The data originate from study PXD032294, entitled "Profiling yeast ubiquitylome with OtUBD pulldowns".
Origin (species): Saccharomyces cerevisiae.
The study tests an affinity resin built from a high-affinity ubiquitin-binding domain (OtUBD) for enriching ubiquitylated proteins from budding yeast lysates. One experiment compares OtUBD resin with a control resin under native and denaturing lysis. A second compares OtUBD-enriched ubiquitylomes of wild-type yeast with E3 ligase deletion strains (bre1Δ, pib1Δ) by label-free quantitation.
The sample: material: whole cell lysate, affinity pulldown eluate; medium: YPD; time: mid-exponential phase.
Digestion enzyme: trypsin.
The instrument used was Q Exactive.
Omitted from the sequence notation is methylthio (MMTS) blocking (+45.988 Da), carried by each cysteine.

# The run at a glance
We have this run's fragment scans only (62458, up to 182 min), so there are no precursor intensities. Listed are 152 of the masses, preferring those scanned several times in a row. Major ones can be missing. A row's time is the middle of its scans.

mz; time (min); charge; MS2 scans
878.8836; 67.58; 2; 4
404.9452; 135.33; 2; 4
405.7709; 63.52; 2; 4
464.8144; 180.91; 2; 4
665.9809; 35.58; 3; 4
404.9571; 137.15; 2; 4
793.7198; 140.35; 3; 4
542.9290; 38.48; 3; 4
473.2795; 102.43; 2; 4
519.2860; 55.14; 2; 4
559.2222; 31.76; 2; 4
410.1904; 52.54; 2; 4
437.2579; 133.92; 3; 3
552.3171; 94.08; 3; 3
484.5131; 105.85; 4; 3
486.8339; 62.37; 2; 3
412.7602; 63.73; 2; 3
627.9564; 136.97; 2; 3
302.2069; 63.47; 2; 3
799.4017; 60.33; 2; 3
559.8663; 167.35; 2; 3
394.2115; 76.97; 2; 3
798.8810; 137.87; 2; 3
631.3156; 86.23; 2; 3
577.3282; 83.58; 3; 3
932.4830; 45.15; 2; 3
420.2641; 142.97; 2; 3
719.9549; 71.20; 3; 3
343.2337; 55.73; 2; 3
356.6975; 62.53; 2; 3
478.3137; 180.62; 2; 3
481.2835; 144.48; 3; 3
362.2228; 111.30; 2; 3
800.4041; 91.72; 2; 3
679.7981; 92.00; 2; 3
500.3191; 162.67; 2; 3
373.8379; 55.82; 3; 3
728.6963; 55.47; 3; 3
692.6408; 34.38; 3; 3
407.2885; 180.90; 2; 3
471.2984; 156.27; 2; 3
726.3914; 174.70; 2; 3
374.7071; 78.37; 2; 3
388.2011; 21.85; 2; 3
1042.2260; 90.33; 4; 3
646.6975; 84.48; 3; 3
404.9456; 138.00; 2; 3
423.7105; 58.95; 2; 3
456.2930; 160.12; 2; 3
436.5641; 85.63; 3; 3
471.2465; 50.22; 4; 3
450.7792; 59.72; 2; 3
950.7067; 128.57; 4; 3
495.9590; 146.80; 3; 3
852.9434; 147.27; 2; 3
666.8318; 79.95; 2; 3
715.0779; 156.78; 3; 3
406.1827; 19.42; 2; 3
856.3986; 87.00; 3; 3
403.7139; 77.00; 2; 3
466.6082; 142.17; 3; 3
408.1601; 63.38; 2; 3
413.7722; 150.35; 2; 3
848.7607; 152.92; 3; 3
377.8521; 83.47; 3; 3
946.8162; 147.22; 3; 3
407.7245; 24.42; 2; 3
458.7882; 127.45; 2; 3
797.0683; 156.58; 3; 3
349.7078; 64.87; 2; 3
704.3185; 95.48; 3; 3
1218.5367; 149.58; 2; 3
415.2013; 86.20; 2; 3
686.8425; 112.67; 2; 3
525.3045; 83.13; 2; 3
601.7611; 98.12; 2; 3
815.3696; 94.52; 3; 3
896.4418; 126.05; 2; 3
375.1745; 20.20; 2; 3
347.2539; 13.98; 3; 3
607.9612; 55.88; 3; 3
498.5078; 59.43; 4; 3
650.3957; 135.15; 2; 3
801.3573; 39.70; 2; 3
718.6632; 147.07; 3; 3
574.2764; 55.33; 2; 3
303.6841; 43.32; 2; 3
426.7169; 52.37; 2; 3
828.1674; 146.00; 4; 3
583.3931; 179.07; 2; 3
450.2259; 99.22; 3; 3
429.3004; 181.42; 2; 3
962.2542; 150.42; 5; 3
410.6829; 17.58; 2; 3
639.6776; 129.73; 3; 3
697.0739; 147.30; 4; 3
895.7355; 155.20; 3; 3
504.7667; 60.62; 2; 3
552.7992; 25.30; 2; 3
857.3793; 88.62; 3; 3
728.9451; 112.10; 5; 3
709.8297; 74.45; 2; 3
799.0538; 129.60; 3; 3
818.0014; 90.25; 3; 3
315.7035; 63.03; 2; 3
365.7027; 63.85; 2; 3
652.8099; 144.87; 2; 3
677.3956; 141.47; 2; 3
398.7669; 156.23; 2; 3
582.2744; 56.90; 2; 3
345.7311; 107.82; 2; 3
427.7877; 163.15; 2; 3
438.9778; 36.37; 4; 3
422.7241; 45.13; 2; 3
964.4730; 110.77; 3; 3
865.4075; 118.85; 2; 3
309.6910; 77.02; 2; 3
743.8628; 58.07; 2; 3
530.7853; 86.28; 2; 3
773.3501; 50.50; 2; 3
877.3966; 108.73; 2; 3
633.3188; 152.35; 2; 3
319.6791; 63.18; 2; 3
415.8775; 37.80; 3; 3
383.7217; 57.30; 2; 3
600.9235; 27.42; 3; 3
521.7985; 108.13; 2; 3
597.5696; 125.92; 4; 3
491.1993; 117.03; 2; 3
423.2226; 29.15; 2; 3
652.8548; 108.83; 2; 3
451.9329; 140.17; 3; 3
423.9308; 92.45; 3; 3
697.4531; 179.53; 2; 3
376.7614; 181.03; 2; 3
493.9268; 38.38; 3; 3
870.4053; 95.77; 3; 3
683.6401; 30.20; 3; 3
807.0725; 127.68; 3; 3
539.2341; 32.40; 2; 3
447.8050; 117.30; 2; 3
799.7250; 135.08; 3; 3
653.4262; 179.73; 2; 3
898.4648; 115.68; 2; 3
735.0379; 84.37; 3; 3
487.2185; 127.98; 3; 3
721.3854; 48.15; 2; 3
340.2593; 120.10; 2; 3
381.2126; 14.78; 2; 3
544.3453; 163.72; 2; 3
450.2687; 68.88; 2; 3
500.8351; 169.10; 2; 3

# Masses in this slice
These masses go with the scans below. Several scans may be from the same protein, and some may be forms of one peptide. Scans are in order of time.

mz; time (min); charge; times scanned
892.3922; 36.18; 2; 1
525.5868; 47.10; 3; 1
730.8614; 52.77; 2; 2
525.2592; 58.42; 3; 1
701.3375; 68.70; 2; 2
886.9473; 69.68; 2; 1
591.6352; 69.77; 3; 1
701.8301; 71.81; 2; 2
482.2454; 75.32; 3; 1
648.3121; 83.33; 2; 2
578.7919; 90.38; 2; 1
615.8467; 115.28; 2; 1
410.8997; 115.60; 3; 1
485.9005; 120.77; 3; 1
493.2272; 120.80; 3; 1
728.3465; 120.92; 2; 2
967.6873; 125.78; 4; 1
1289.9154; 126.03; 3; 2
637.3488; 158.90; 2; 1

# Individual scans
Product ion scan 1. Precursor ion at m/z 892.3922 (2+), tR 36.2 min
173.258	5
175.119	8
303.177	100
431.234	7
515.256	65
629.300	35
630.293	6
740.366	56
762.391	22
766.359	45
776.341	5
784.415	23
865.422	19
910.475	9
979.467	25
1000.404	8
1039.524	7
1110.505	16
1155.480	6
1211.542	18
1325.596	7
Peak assignments: y2 303.177 | y4 515.256 | y6 766.359 | y5 629.300 | y8 979.467 | y7 865.422 | y10 1211.542 | y9 1110.505 | y1 175.119 | b9-18 1000.404 | y11 1325.596 | b10 1155.480
First choice: ETNNNTMNVHNPDQR
Posterior probability: 99%
Close rivals: none close

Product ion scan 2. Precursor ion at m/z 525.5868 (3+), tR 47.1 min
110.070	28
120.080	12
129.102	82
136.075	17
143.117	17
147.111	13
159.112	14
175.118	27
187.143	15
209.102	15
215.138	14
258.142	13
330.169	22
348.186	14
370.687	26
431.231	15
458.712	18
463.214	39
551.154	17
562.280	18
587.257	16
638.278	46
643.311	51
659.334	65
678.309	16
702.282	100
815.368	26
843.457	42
Peak assignments: b6 702.282 | y1-18 129.102 | y6 659.334 | y4 463.214 | b7 815.368 | y6^2+ 330.169 | y5 562.280 | b8^2+ 458.712 | b5 587.257 | int(IT-28) 187.143 | int(IT) 215.138 | y3 348.186 | y1 147.111
First choice: RM[Oxidation]GPEDITPVN[Deamidated]SNK
Posterior probability: 90%
Close rivals: RM[Oxidation]GPEDITPVNSN[Deamidated]K [5%]
Same sequence; the site is what is uncertain.

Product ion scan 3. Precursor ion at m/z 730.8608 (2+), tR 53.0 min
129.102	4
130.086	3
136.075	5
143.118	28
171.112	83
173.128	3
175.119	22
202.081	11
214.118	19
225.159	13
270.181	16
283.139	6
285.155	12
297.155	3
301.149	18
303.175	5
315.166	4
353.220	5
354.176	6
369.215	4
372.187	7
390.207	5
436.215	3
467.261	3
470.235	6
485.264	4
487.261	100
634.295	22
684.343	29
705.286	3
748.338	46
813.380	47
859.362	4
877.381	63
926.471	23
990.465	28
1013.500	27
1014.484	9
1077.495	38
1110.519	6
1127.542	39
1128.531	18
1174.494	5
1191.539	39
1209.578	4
Peak assignments: y4 487.261 | b2 171.112 | y7 877.381 | y7-64 813.380 | y6 748.338 | y10-64 1127.542 | y10 1191.539 | y9 1077.495 | y6-64 684.343 | y8 990.465 | a2 143.118 | y9-64 1013.500 | y8-64 926.471 | y5 634.295 | y1 175.119 | int(VN) 214.118 | int(VNS) 301.149 | b3 270.181 | int(AVN) 285.155 | int(NS) 202.081 | int(AVNS) 372.187 | int(VNS-18) 283.139 | y4-17 470.235 | y3 390.207 | y2 303.175 | int(NSL) 315.166 | y7-18 859.362 | int(NSL-18) 297.155
First choice: VAVNSLENM[Oxidation]PSQR
Posterior probability: 99%
Close rivals: none close

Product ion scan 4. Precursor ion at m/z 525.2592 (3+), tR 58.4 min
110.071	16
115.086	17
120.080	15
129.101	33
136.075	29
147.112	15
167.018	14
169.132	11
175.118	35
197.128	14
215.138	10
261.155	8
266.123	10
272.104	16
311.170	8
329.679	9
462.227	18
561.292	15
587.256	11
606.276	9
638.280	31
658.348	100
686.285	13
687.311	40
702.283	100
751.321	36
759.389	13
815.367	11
Compared with scan 2, this peptide measures about 0.98 Da lighter. Shared peaks include scan 2's b5, b6, b7 and y1. Shifted by that mass, divided by the ion's charge: that scan's y4 to 462.227, y5 to 561.292, y6 to 658.348, y6^2+ to 329.679.
Peak assignments: y6 658.348 | b6 702.283 | y1-18 129.101 | y4 462.227 | y1 147.112 | y5 561.292 | int(PV) 197.128 | y7 759.389 | b7 815.367 | int(PV-28) 169.132 | b5 587.256 | int(IT) 215.138 | y6^2+ 329.679 | int(PVN) 311.170 | y2 261.155
First choice: RM[Oxidation]GPEDITPVNSNK
Posterior probability: 99%
Close rivals: none close

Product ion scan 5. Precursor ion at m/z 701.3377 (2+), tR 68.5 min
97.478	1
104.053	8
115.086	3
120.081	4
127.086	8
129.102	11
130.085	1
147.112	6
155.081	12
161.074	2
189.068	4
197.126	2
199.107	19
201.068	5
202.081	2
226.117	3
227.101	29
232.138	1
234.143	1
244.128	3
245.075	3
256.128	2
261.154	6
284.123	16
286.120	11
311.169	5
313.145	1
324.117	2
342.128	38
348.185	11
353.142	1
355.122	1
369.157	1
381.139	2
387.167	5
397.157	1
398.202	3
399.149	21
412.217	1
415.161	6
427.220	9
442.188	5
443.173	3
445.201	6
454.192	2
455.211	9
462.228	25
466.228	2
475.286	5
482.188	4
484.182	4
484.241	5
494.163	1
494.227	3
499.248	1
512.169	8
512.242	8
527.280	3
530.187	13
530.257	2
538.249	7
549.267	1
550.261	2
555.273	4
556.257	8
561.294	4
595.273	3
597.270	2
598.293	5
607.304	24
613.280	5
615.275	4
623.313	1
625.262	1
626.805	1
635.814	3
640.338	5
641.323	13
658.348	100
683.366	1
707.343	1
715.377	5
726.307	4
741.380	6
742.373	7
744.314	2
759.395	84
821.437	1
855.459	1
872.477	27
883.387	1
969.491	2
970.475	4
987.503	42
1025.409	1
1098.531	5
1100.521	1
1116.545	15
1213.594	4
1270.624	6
Compared with scan 4, the neutral mass is about 172.09 Da lighter. Shared peaks include scan 4's y1, y2, y4, y5, y6 and y7. Moved by the same mass: that scan's b5 to 415.161 (b4 here), b6 to 530.187 (b5 here).
Peak assignments: y6 658.348 | y7 759.395 | y9 987.503 | int(PED) 342.128 | int(PE) 227.101 | y8 872.477 | y4 462.228 | y11^2+ 607.304 | int(GPED) 399.149 | int(TP) 199.107 | int(GPE) 284.123 | y10 1116.545 | y6-17 641.323 | b5 530.187 | int(GP) 155.081 | y1-18 129.102 | b3 286.120 | y3 348.185 | int(PEDI) 455.211 | immonium M 104.053 | int(PVNSN) 512.242 | int(PEDIT) 556.257 | int(GP-28) 127.086 | y7-17 742.373 | y12 1270.624 | b4 415.161 | y1 147.112 | y7-18 741.380 | y4-17 445.201 | y2 261.154 | int(PVN) 311.169 | a4 387.167 | y10-18 1098.531 | y6-18 640.338 | y11-18^2+ 598.293 | b2 189.068 | y5 561.294 | b7-18 726.307 | y11 1213.594 | y9-17 970.475 | y2-17 244.128 | y12^2+ 635.814 | int(ED) 245.075 | int(PVNS) 398.202 | a2 161.074 | y9-18 969.491 | int(PED-18) 324.117 | int(PV) 197.126 | b7 744.314 | int(NS) 202.081 | y10-17^2+ 550.261 | int(TPVN) 412.217 | y12-18^2+ 626.805 | b6-18 625.262 | y1-17 130.085 | y8-17 855.459
First choice: MGPEDITPVNSNK
Posterior probability: 99%
Close rivals: none close

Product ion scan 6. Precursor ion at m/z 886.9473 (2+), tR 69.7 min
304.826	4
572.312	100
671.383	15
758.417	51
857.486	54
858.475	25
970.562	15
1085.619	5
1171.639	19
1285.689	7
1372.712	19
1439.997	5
Peak assignments: y6 572.312 | y9 857.486 | y8 758.417 | y14 1372.712 | y12 1171.639 | y10 970.562 | y7 671.383 | y13 1285.689
First choice: ASNGASNSNIVSVPTGAAR
Posterior probability: 90%
Close rivals: none close

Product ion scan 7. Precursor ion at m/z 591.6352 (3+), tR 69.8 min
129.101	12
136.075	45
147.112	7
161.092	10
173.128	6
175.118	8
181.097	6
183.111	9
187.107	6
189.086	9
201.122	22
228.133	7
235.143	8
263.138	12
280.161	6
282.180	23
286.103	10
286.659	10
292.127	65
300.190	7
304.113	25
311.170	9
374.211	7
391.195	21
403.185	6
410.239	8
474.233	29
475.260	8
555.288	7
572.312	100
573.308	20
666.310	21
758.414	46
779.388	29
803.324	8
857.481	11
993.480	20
Same neutral mass as scan 6, at another charge and at about the same time. Shared peaks include that scan's y6, y8 and y9.
Peak assignments: y6 572.312 | y8 758.414 | int(IVS-18) 282.180 | y9 857.481 | y6^2+ 286.659 | y1 175.118 | y5 475.260 | b9 803.324 | y4 374.211 | y6-17 555.288 | int(IVS) 300.190
First choice: ASNGASNSNIVSVPTGAAR
Posterior probability: 90%
Close rivals: none close

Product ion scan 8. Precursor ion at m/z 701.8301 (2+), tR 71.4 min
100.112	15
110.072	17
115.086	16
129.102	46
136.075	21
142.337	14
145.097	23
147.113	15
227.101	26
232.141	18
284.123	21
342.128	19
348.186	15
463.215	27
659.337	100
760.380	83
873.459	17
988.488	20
Against scan 5, this peptide measures about 0.98 Da heavier. Recurring here: scan 5's y1 and y3. Moved by the same mass: scan 5's y4 to 463.215, y6 to 659.337, y7 to 760.380, y8 to 873.459, y9 to 988.488.
Peak assignments: y6 659.337 | y7 760.380 | y1-18 129.102 | y4 463.215 | int(PE) 227.101 | int(GPE) 284.123 | y9 988.488 | int(PED) 342.128 | y8 873.459 | y1 147.113 | y3 348.186
First choice: MGPEDITPVN[Deamidated]SNK
Posterior probability: 85%
Close rivals: MGPEDITPVNSN[Deamidated]K [10%]
Same sequence; the site is what is uncertain.

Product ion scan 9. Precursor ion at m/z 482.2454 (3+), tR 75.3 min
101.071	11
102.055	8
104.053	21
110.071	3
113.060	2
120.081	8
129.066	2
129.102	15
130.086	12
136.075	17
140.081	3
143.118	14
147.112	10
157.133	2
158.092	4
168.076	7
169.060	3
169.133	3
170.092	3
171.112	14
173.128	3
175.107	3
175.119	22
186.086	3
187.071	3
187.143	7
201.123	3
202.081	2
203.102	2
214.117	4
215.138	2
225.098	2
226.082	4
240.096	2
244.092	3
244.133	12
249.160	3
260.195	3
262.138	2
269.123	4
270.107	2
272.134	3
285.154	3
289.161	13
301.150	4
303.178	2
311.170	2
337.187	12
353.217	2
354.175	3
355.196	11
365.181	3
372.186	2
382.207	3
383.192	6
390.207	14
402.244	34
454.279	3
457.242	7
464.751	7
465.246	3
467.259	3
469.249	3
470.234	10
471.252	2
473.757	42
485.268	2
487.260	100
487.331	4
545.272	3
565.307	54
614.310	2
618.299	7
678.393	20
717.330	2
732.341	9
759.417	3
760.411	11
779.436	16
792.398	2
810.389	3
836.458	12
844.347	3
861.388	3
Against scan 3, this peptide measures about 15.99 Da lighter. Shared peaks include that scan's b2, y1, y2, y3 and y4. Shifted by that mass: scan 3's y5 to 618.299, y6 to 732.341, y7 to 861.388.
Peak assignments: y4 487.260 | y1 175.119 | immonium M 104.053 | a2 143.118 | y3 390.207 | b2 171.112 | y4^2+ 244.133 | immonium Q 101.071 | y4-17 470.234 | y6 732.341 | immonium E 102.055 | y5 618.299 | y1-17 158.092 | int(VNS) 301.150 | b8-17 810.389 | y7 861.388 | y7-17 844.347 | y4-18 469.249 | int(AVN) 285.154 | y2 303.178 | b5 471.252 | int(AVNS) 372.186
First choice: VAVNSLENMPSQR
Posterior probability: 99%
Close rivals: none close

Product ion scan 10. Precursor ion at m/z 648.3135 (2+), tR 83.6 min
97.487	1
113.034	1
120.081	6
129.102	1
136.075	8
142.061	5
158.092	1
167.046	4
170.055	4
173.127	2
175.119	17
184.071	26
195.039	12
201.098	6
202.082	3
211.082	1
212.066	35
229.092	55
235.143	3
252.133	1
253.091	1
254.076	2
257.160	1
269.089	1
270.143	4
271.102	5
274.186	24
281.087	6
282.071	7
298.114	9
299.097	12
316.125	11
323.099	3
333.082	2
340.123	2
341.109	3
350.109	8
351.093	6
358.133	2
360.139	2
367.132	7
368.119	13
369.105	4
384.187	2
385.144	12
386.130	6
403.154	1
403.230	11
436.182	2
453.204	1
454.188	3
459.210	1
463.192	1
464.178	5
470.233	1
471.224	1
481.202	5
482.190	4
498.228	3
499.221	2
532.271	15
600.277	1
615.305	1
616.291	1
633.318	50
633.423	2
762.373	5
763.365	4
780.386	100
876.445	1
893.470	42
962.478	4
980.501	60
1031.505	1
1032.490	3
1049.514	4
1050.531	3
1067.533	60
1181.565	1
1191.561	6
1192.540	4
Peak assignments: y6 780.386 | y8 980.501 | y9 1067.533 | b2 229.092 | y5 633.318 | y7 893.470 | b2-17 212.066 | int(NS-18) 184.071 | y2 274.186 | y1 175.119 | y4 532.271 | b3-17 299.097 | b4-18 385.144 | y3 403.230 | b3 316.125 | b3-18 298.114 | a2 201.098 | immonium F 120.081 | b4-17 386.130 | y6-18 762.373 | y6-17 763.365 | y9-18 1049.514 | int(NS) 202.082 | b5-18 498.228 | int(TEE) 360.139 | b4 403.154 | y7-17 876.445 | y5-17 616.291 | y1-17 158.092 | y2-17 257.160 | int(TEEV) 459.210 | b2-18 211.082 | y5-18 615.305
First choice: NNSSLFTEEVR
Posterior probability: 99%
Close rivals: none close

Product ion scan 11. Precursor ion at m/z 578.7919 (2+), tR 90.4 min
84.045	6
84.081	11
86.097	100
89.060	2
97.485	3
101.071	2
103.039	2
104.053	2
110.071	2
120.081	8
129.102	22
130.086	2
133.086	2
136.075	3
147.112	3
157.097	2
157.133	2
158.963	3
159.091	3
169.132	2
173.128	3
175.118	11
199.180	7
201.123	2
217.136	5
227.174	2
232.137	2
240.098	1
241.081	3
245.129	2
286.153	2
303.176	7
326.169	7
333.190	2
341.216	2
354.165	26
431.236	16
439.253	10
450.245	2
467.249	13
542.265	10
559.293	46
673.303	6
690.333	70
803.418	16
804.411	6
Peak assignments: immonium L/I 86.097 | y5 690.333 | y4 559.293 | b3 354.165 | y3 431.236 | y6 803.418 | b4 467.249 | y1 175.118 | a4 439.253 | y4-17 542.265 | y2 303.176 | int(LL-28) 199.180 | a3 326.169 | y5-17 673.303 | a1 84.045 | int(LM-28) 217.136 | b2 241.081 | immonium M 104.053 | y7-17^2+ 450.245 | int(LM) 245.129 | y2-17 286.153 | immonium Q 101.071 | int(LL) 227.174
First choice: [Gln->pyro-Glu]-QELLMQQQR
Posterior probability: 99%
Close rivals: none close

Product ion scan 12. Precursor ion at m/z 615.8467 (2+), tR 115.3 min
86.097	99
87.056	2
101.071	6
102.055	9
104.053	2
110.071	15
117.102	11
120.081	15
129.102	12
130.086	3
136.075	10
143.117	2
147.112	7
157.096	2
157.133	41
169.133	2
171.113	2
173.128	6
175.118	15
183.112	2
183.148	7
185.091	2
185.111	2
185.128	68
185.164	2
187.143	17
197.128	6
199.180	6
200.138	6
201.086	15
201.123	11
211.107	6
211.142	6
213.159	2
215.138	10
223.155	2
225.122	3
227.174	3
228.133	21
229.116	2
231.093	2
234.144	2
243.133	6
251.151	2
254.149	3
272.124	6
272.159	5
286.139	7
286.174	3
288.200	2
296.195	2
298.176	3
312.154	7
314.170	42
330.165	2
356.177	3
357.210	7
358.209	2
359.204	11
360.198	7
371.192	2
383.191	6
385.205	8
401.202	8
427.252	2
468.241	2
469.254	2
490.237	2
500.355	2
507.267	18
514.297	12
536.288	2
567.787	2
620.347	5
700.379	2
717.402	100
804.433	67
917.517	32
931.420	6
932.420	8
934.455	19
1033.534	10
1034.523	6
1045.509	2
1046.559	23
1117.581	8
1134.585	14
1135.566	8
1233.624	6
Peak assignments: y6 717.402 | immonium L/I 86.097 | b2 185.128 | y7 804.433 | b3 314.170 | a2 157.133 | y8 917.517 | y9 1046.559 | y4 507.267 | immonium F 120.081 | int(AE) 201.086 | y1 175.118 | y6^2+ 359.204 | int(LS) 201.123 | int(EL-28) 215.138 | immonium E 102.055 | int(AELS) 401.202 | int(PI-28) 183.148 | int(ELS-18) 312.154 | y3 360.198 | int(LS-28) 173.128 | int(EL) 243.133 | int(PI) 211.142 | y5 620.347 | int(LSP) 298.176 | a3 286.174 | int(EL-18) 225.122 | y4-17 490.237 | int(ELS) 330.165 | b4 427.252 | int(SP-28) 157.096 | int(LS-18) 183.112 | y6-17 700.379 | int(SP) 185.091 | immonium N 87.056 | int(PIF) 358.209
First choice: LAELSPIFANR
Posterior probability: 99%
Close rivals: none close

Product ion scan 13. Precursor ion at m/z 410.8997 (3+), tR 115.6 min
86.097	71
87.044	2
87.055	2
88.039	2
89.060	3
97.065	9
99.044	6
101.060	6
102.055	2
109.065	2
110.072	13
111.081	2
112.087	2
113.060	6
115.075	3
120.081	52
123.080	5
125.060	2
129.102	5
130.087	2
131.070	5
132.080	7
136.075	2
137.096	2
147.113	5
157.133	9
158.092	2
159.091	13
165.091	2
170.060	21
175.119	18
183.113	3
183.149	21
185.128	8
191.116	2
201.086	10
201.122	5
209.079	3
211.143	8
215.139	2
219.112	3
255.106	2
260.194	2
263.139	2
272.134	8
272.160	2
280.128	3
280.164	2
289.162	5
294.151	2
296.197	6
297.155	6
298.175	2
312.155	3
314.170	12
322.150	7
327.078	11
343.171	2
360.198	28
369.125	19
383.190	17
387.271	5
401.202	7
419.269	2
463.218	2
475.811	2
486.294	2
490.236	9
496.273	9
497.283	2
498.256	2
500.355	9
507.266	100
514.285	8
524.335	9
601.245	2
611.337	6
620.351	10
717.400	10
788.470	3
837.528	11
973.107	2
Same neutral mass as scan 12, in a different charge state and at about the same time. The peaks in common include that scan's b2, b3, y1, y3, y4, y5 and y6.
Peak assignments: y4 507.266 | immonium L/I 86.097 | immonium F 120.081 | y3 360.198 | int(PI-28) 183.149 | y1 175.119 | b3 314.170 | y5 620.351 | y6 717.400 | int(AE) 201.086 | y4-17 490.236 | a2 157.133 | b5-18 496.273 | b2 185.128 | b5 514.285 | int(PI) 211.143 | y2-17 272.134 | int(AELS) 401.202 | b6 611.337 | y2 289.162 | int(LS) 201.122 | int(FA) 219.112 | int(LS-18) 183.113 | immonium R-17 112.087 | y3-17 343.171 | y1-17 158.092 | immonium N 87.055 | a5 486.294 | int(LSP) 298.175 | immonium E 102.055 | int(FA-28) 191.116 | int(LSP-18) 280.164
First choice: LAELSPIFANR
Posterior probability: 98%
Close rivals: none close

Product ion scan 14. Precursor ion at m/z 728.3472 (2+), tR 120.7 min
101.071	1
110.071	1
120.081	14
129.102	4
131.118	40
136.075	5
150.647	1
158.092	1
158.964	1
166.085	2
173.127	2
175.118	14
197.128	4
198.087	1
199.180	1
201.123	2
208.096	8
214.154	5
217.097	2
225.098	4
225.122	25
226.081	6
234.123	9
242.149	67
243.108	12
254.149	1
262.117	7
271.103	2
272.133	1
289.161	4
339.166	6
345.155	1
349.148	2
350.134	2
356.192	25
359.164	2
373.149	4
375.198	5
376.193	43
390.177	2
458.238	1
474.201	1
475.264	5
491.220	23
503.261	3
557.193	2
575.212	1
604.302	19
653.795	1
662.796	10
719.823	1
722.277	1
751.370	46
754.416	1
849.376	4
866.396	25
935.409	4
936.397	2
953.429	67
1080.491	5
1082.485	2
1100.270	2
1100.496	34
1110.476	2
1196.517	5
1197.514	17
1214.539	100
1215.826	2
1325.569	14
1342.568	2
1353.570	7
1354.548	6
Peak assignments: y10 1214.539 | b2 242.149 | y8 953.429 | y6 751.370 | y3 376.193 | y9 1100.496 | b2-17 225.122 | y7 866.396 | b3 356.192 | y4 491.220 | y5 604.302 | y10-17 1197.514 | immonium F 120.081 | y11-17 1325.569 | y1 175.118 | int(QN) 243.108 | y11-18^2+ 662.796 | int(NF-28) 234.123 | int(NF) 262.117 | b3-17 339.166 | a4 475.264 | a2 214.154 | b9 1080.491 | y7-17 849.376 | y2 289.161 | b4 503.261 | y9-18 1082.485 | int(QNF) 390.177 | y3-17 359.164 | y8-17 936.397 | int(NFS) 349.148 | int(FSD) 350.134 | immonium Q 101.071 | y1-17 158.092 | y2-17 272.133
First choice: IQNFSDFLDSNR
Posterior probability: 99%
Close rivals: none close

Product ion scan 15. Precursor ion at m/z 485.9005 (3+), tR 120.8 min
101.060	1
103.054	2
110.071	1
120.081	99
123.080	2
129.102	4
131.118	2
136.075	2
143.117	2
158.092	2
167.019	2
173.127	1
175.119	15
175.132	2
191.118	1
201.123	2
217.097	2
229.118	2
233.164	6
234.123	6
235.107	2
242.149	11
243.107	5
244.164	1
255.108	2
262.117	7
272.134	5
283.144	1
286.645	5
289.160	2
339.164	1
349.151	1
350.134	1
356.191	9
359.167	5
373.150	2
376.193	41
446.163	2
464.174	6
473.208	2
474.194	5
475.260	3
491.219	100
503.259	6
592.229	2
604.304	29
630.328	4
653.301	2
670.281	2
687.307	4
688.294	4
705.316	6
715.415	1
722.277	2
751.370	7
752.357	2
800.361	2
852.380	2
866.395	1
Same neutral mass as scan 14, in a different charge state and at about the same time. Recurring here: scan 14's b4, y1, y2, y3, y4, y5, y6 and y7.
Peak assignments: y4 491.219 | immonium F 120.081 | y3 376.193 | y5 604.304 | y1 175.119 | b2 242.149 | b3 356.191 | int(NF) 262.117 | y6 751.370 | int(NFSD) 464.174 | b4 503.259 | b6 705.316 | int(NF-28) 234.123 | y4-17 474.194 | y3-17 359.167 | int(QN) 243.107 | y2-17 272.134 | b6-18 687.307 | b6-17 688.294 | y1-17 158.092 | b7 852.380 | int(LD-28) 201.123 | y4-18 473.208 | int(LD) 229.118 | y2 289.160 | int(FS) 235.107 | int(FS-18) 217.097 | y7 866.395 | b3-17 339.164 | int(FSD) 350.134 | int(NFS) 349.151
First choice: IQNFSDFLDSNR
Posterior probability: 99%
Close rivals: none close

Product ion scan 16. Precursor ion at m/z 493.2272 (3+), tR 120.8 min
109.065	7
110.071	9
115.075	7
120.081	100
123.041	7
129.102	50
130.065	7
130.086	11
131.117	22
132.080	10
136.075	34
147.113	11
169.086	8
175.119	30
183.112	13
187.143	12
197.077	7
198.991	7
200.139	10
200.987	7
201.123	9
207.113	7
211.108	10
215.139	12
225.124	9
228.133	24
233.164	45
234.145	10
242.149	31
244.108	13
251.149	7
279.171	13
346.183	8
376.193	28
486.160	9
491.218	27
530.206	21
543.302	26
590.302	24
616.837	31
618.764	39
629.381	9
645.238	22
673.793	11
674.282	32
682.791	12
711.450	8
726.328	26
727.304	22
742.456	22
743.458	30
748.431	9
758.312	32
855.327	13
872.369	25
Relative to scan 14, the neutral mass is about 21.98 Da heavier. The peaks in common include scan 14's b2, y1, y3 and y4.
Peak assignments: immonium F 120.081 | y10^2+ 618.764 | y11-17^2+ 674.282 | b2 242.149 | y1 175.119 | y3 376.193 | y4 491.218 | b6 727.304 | y11^2+ 682.791 | y11-18^2+ 673.793 | int(NFSD[Cation:Na]) 486.160 | b2-17 225.124
First choice: IQNFSDFLDSNR + a sodium ion in place of a proton (+21.982 Da) (site open)
Posterior probability: 90%
Close rivals: none close

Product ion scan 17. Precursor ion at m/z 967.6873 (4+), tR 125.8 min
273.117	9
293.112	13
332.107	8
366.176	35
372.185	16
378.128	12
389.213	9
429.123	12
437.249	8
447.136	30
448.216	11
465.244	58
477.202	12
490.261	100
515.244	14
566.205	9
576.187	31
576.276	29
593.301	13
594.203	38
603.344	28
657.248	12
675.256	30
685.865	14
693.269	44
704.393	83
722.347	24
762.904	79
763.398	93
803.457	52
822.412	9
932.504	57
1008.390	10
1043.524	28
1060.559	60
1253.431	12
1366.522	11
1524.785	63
Peak assignments: y4 490.261 | y14^2+ 13C 763.398 | y6 704.393 | y14^2+ 762.904 | y14 1524.785 | y9 1060.559 | int(PGPNV) 465.244 | y8 932.504 | y7 803.457 | b6 693.269 | b5 594.203 | int(PGPN) 366.176 | b5-18 576.187 | b6-18 675.256 | b4 447.136 | y9-17 1043.524 | y5 603.344 | y3-17 372.185 | y12^2+ 685.865 | int(YE) 293.112 | int(PGPNVQ) 593.301 | b4-18 429.123 | b12 1253.431 | int(DDF) 378.128 | int(IGNY) 448.216 | b13 1366.522 | y3 389.213 | int(SQG) 273.117 | a5 566.205 | b3 332.107
First choice: SEDDFVGGSDEDIGNYESQGLEPGPNVQEVTITQNK
Posterior probability: 90%
Close rivals: none close

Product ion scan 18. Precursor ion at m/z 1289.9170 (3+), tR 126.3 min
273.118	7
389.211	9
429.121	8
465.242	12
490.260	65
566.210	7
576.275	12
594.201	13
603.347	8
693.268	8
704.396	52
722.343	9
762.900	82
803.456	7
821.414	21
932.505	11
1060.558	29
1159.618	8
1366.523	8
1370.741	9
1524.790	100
Same neutral mass as scan 17, in a different charge state. The peaks in common include scan 17's y4, y5, y6, y7, y8, y9, y14 and y14^2+.
Peak assignments: y14 1524.790 | y14^2+ 762.900 | y4 490.260 | y6 704.396 | y9 1060.558 | b5 594.201 | int(PGPNV) 465.242 | y8 932.505 | y3 389.211 | y12 1370.741 | b4-18 429.121 | b13 1366.523 | y10 1159.618 | y5 603.347 | b6 693.268 | y7 803.456 | a5 566.210 | int(SQG) 273.118
First choice: SEDDFVGGSDEDIGNYESQGLEPGPNVQEVTITQNK
Posterior probability: 90%
Close rivals: none close

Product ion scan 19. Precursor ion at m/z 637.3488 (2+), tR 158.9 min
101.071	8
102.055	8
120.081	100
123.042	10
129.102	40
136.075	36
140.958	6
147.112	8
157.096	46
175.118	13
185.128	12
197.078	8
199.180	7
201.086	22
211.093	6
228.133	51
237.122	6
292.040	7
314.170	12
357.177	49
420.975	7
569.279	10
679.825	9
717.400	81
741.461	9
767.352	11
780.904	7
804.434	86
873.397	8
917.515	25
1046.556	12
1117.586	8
Against scan 12, the neutral mass is about 43.00 Da heavier. Shared peaks include scan 12's y1, y6, y7, y8 and y9. Shifted by that mass: that scan's b2 to 228.133, b3 to 357.177.
Peak assignments: immonium F 120.081 | y7 804.434 | y6 717.400 | b2 228.133 | b3 357.177 | b1 157.096 | a1 129.102 | y8 917.515 | int(AE) 201.086 | y1 175.118 | y9 1046.556 | int(AEL) 314.170 | immonium E 102.055 | y10 1117.586
First choice: [Carbamyl]-LAELSPIFANR
Posterior probability: 85%
Close rivals: none close

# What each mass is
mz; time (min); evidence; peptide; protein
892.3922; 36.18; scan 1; ETNNNTMNVHNPDQR; LDB19
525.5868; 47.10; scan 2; RM[Oxidation]GPEDITPVN[Deamidated]SNK (site uncertain); LDB19
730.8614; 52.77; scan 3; VAVNSLENM[Oxidation]PSQR; LDB19
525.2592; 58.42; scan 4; RM[Oxidation]GPEDITPVNSNK; LDB19
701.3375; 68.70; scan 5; MGPEDITPVNSNK; LDB19
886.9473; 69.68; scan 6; ASNGASNSNIVSVPTGAAR; LDB19
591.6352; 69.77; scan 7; ASNGASNSNIVSVPTGAAR; LDB19
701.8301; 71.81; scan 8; MGPEDITPVN[Deamidated]SNK (site uncertain); LDB19
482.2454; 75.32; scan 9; VAVNSLENMPSQR; LDB19
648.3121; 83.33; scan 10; NNSSLFTEEVR; LDB19
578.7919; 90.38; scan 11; [Gln->pyro-Glu]-QELLMQQQR; LDB19
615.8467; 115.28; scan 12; LAELSPIFANR; LDB19
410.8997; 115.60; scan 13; LAELSPIFANR; LDB19
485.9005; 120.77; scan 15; IQNFSDFLDSNR; LDB19
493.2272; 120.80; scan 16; IQNFSDFLDSNR + a sodium ion in place of a proton (+21.982 Da) (site open); LDB19
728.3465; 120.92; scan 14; IQNFSDFLDSNR; LDB19
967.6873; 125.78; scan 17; SEDDFVGGSDEDIGNYESQGLEPGPNVQEVTITQNK; LDB19
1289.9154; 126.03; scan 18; SEDDFVGGSDEDIGNYESQGLEPGPNVQEVTITQNK; LDB19
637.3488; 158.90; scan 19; [Carbamyl]-LAELSPIFANR; LDB19

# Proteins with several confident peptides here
- Scans 1, 2, 3, 4, 5, 6, 7, 8, 9, 10, 11, 12, 13, 14, 15, 16, 17, 18 and 19: 10 peptides of Protein LDB19 (LDB19, Q12502). These scans cover residues 380-392, 444-452, 464-474, 580-605, 612-625, 635-653, 714-749 and 804-815 of its 818 residues.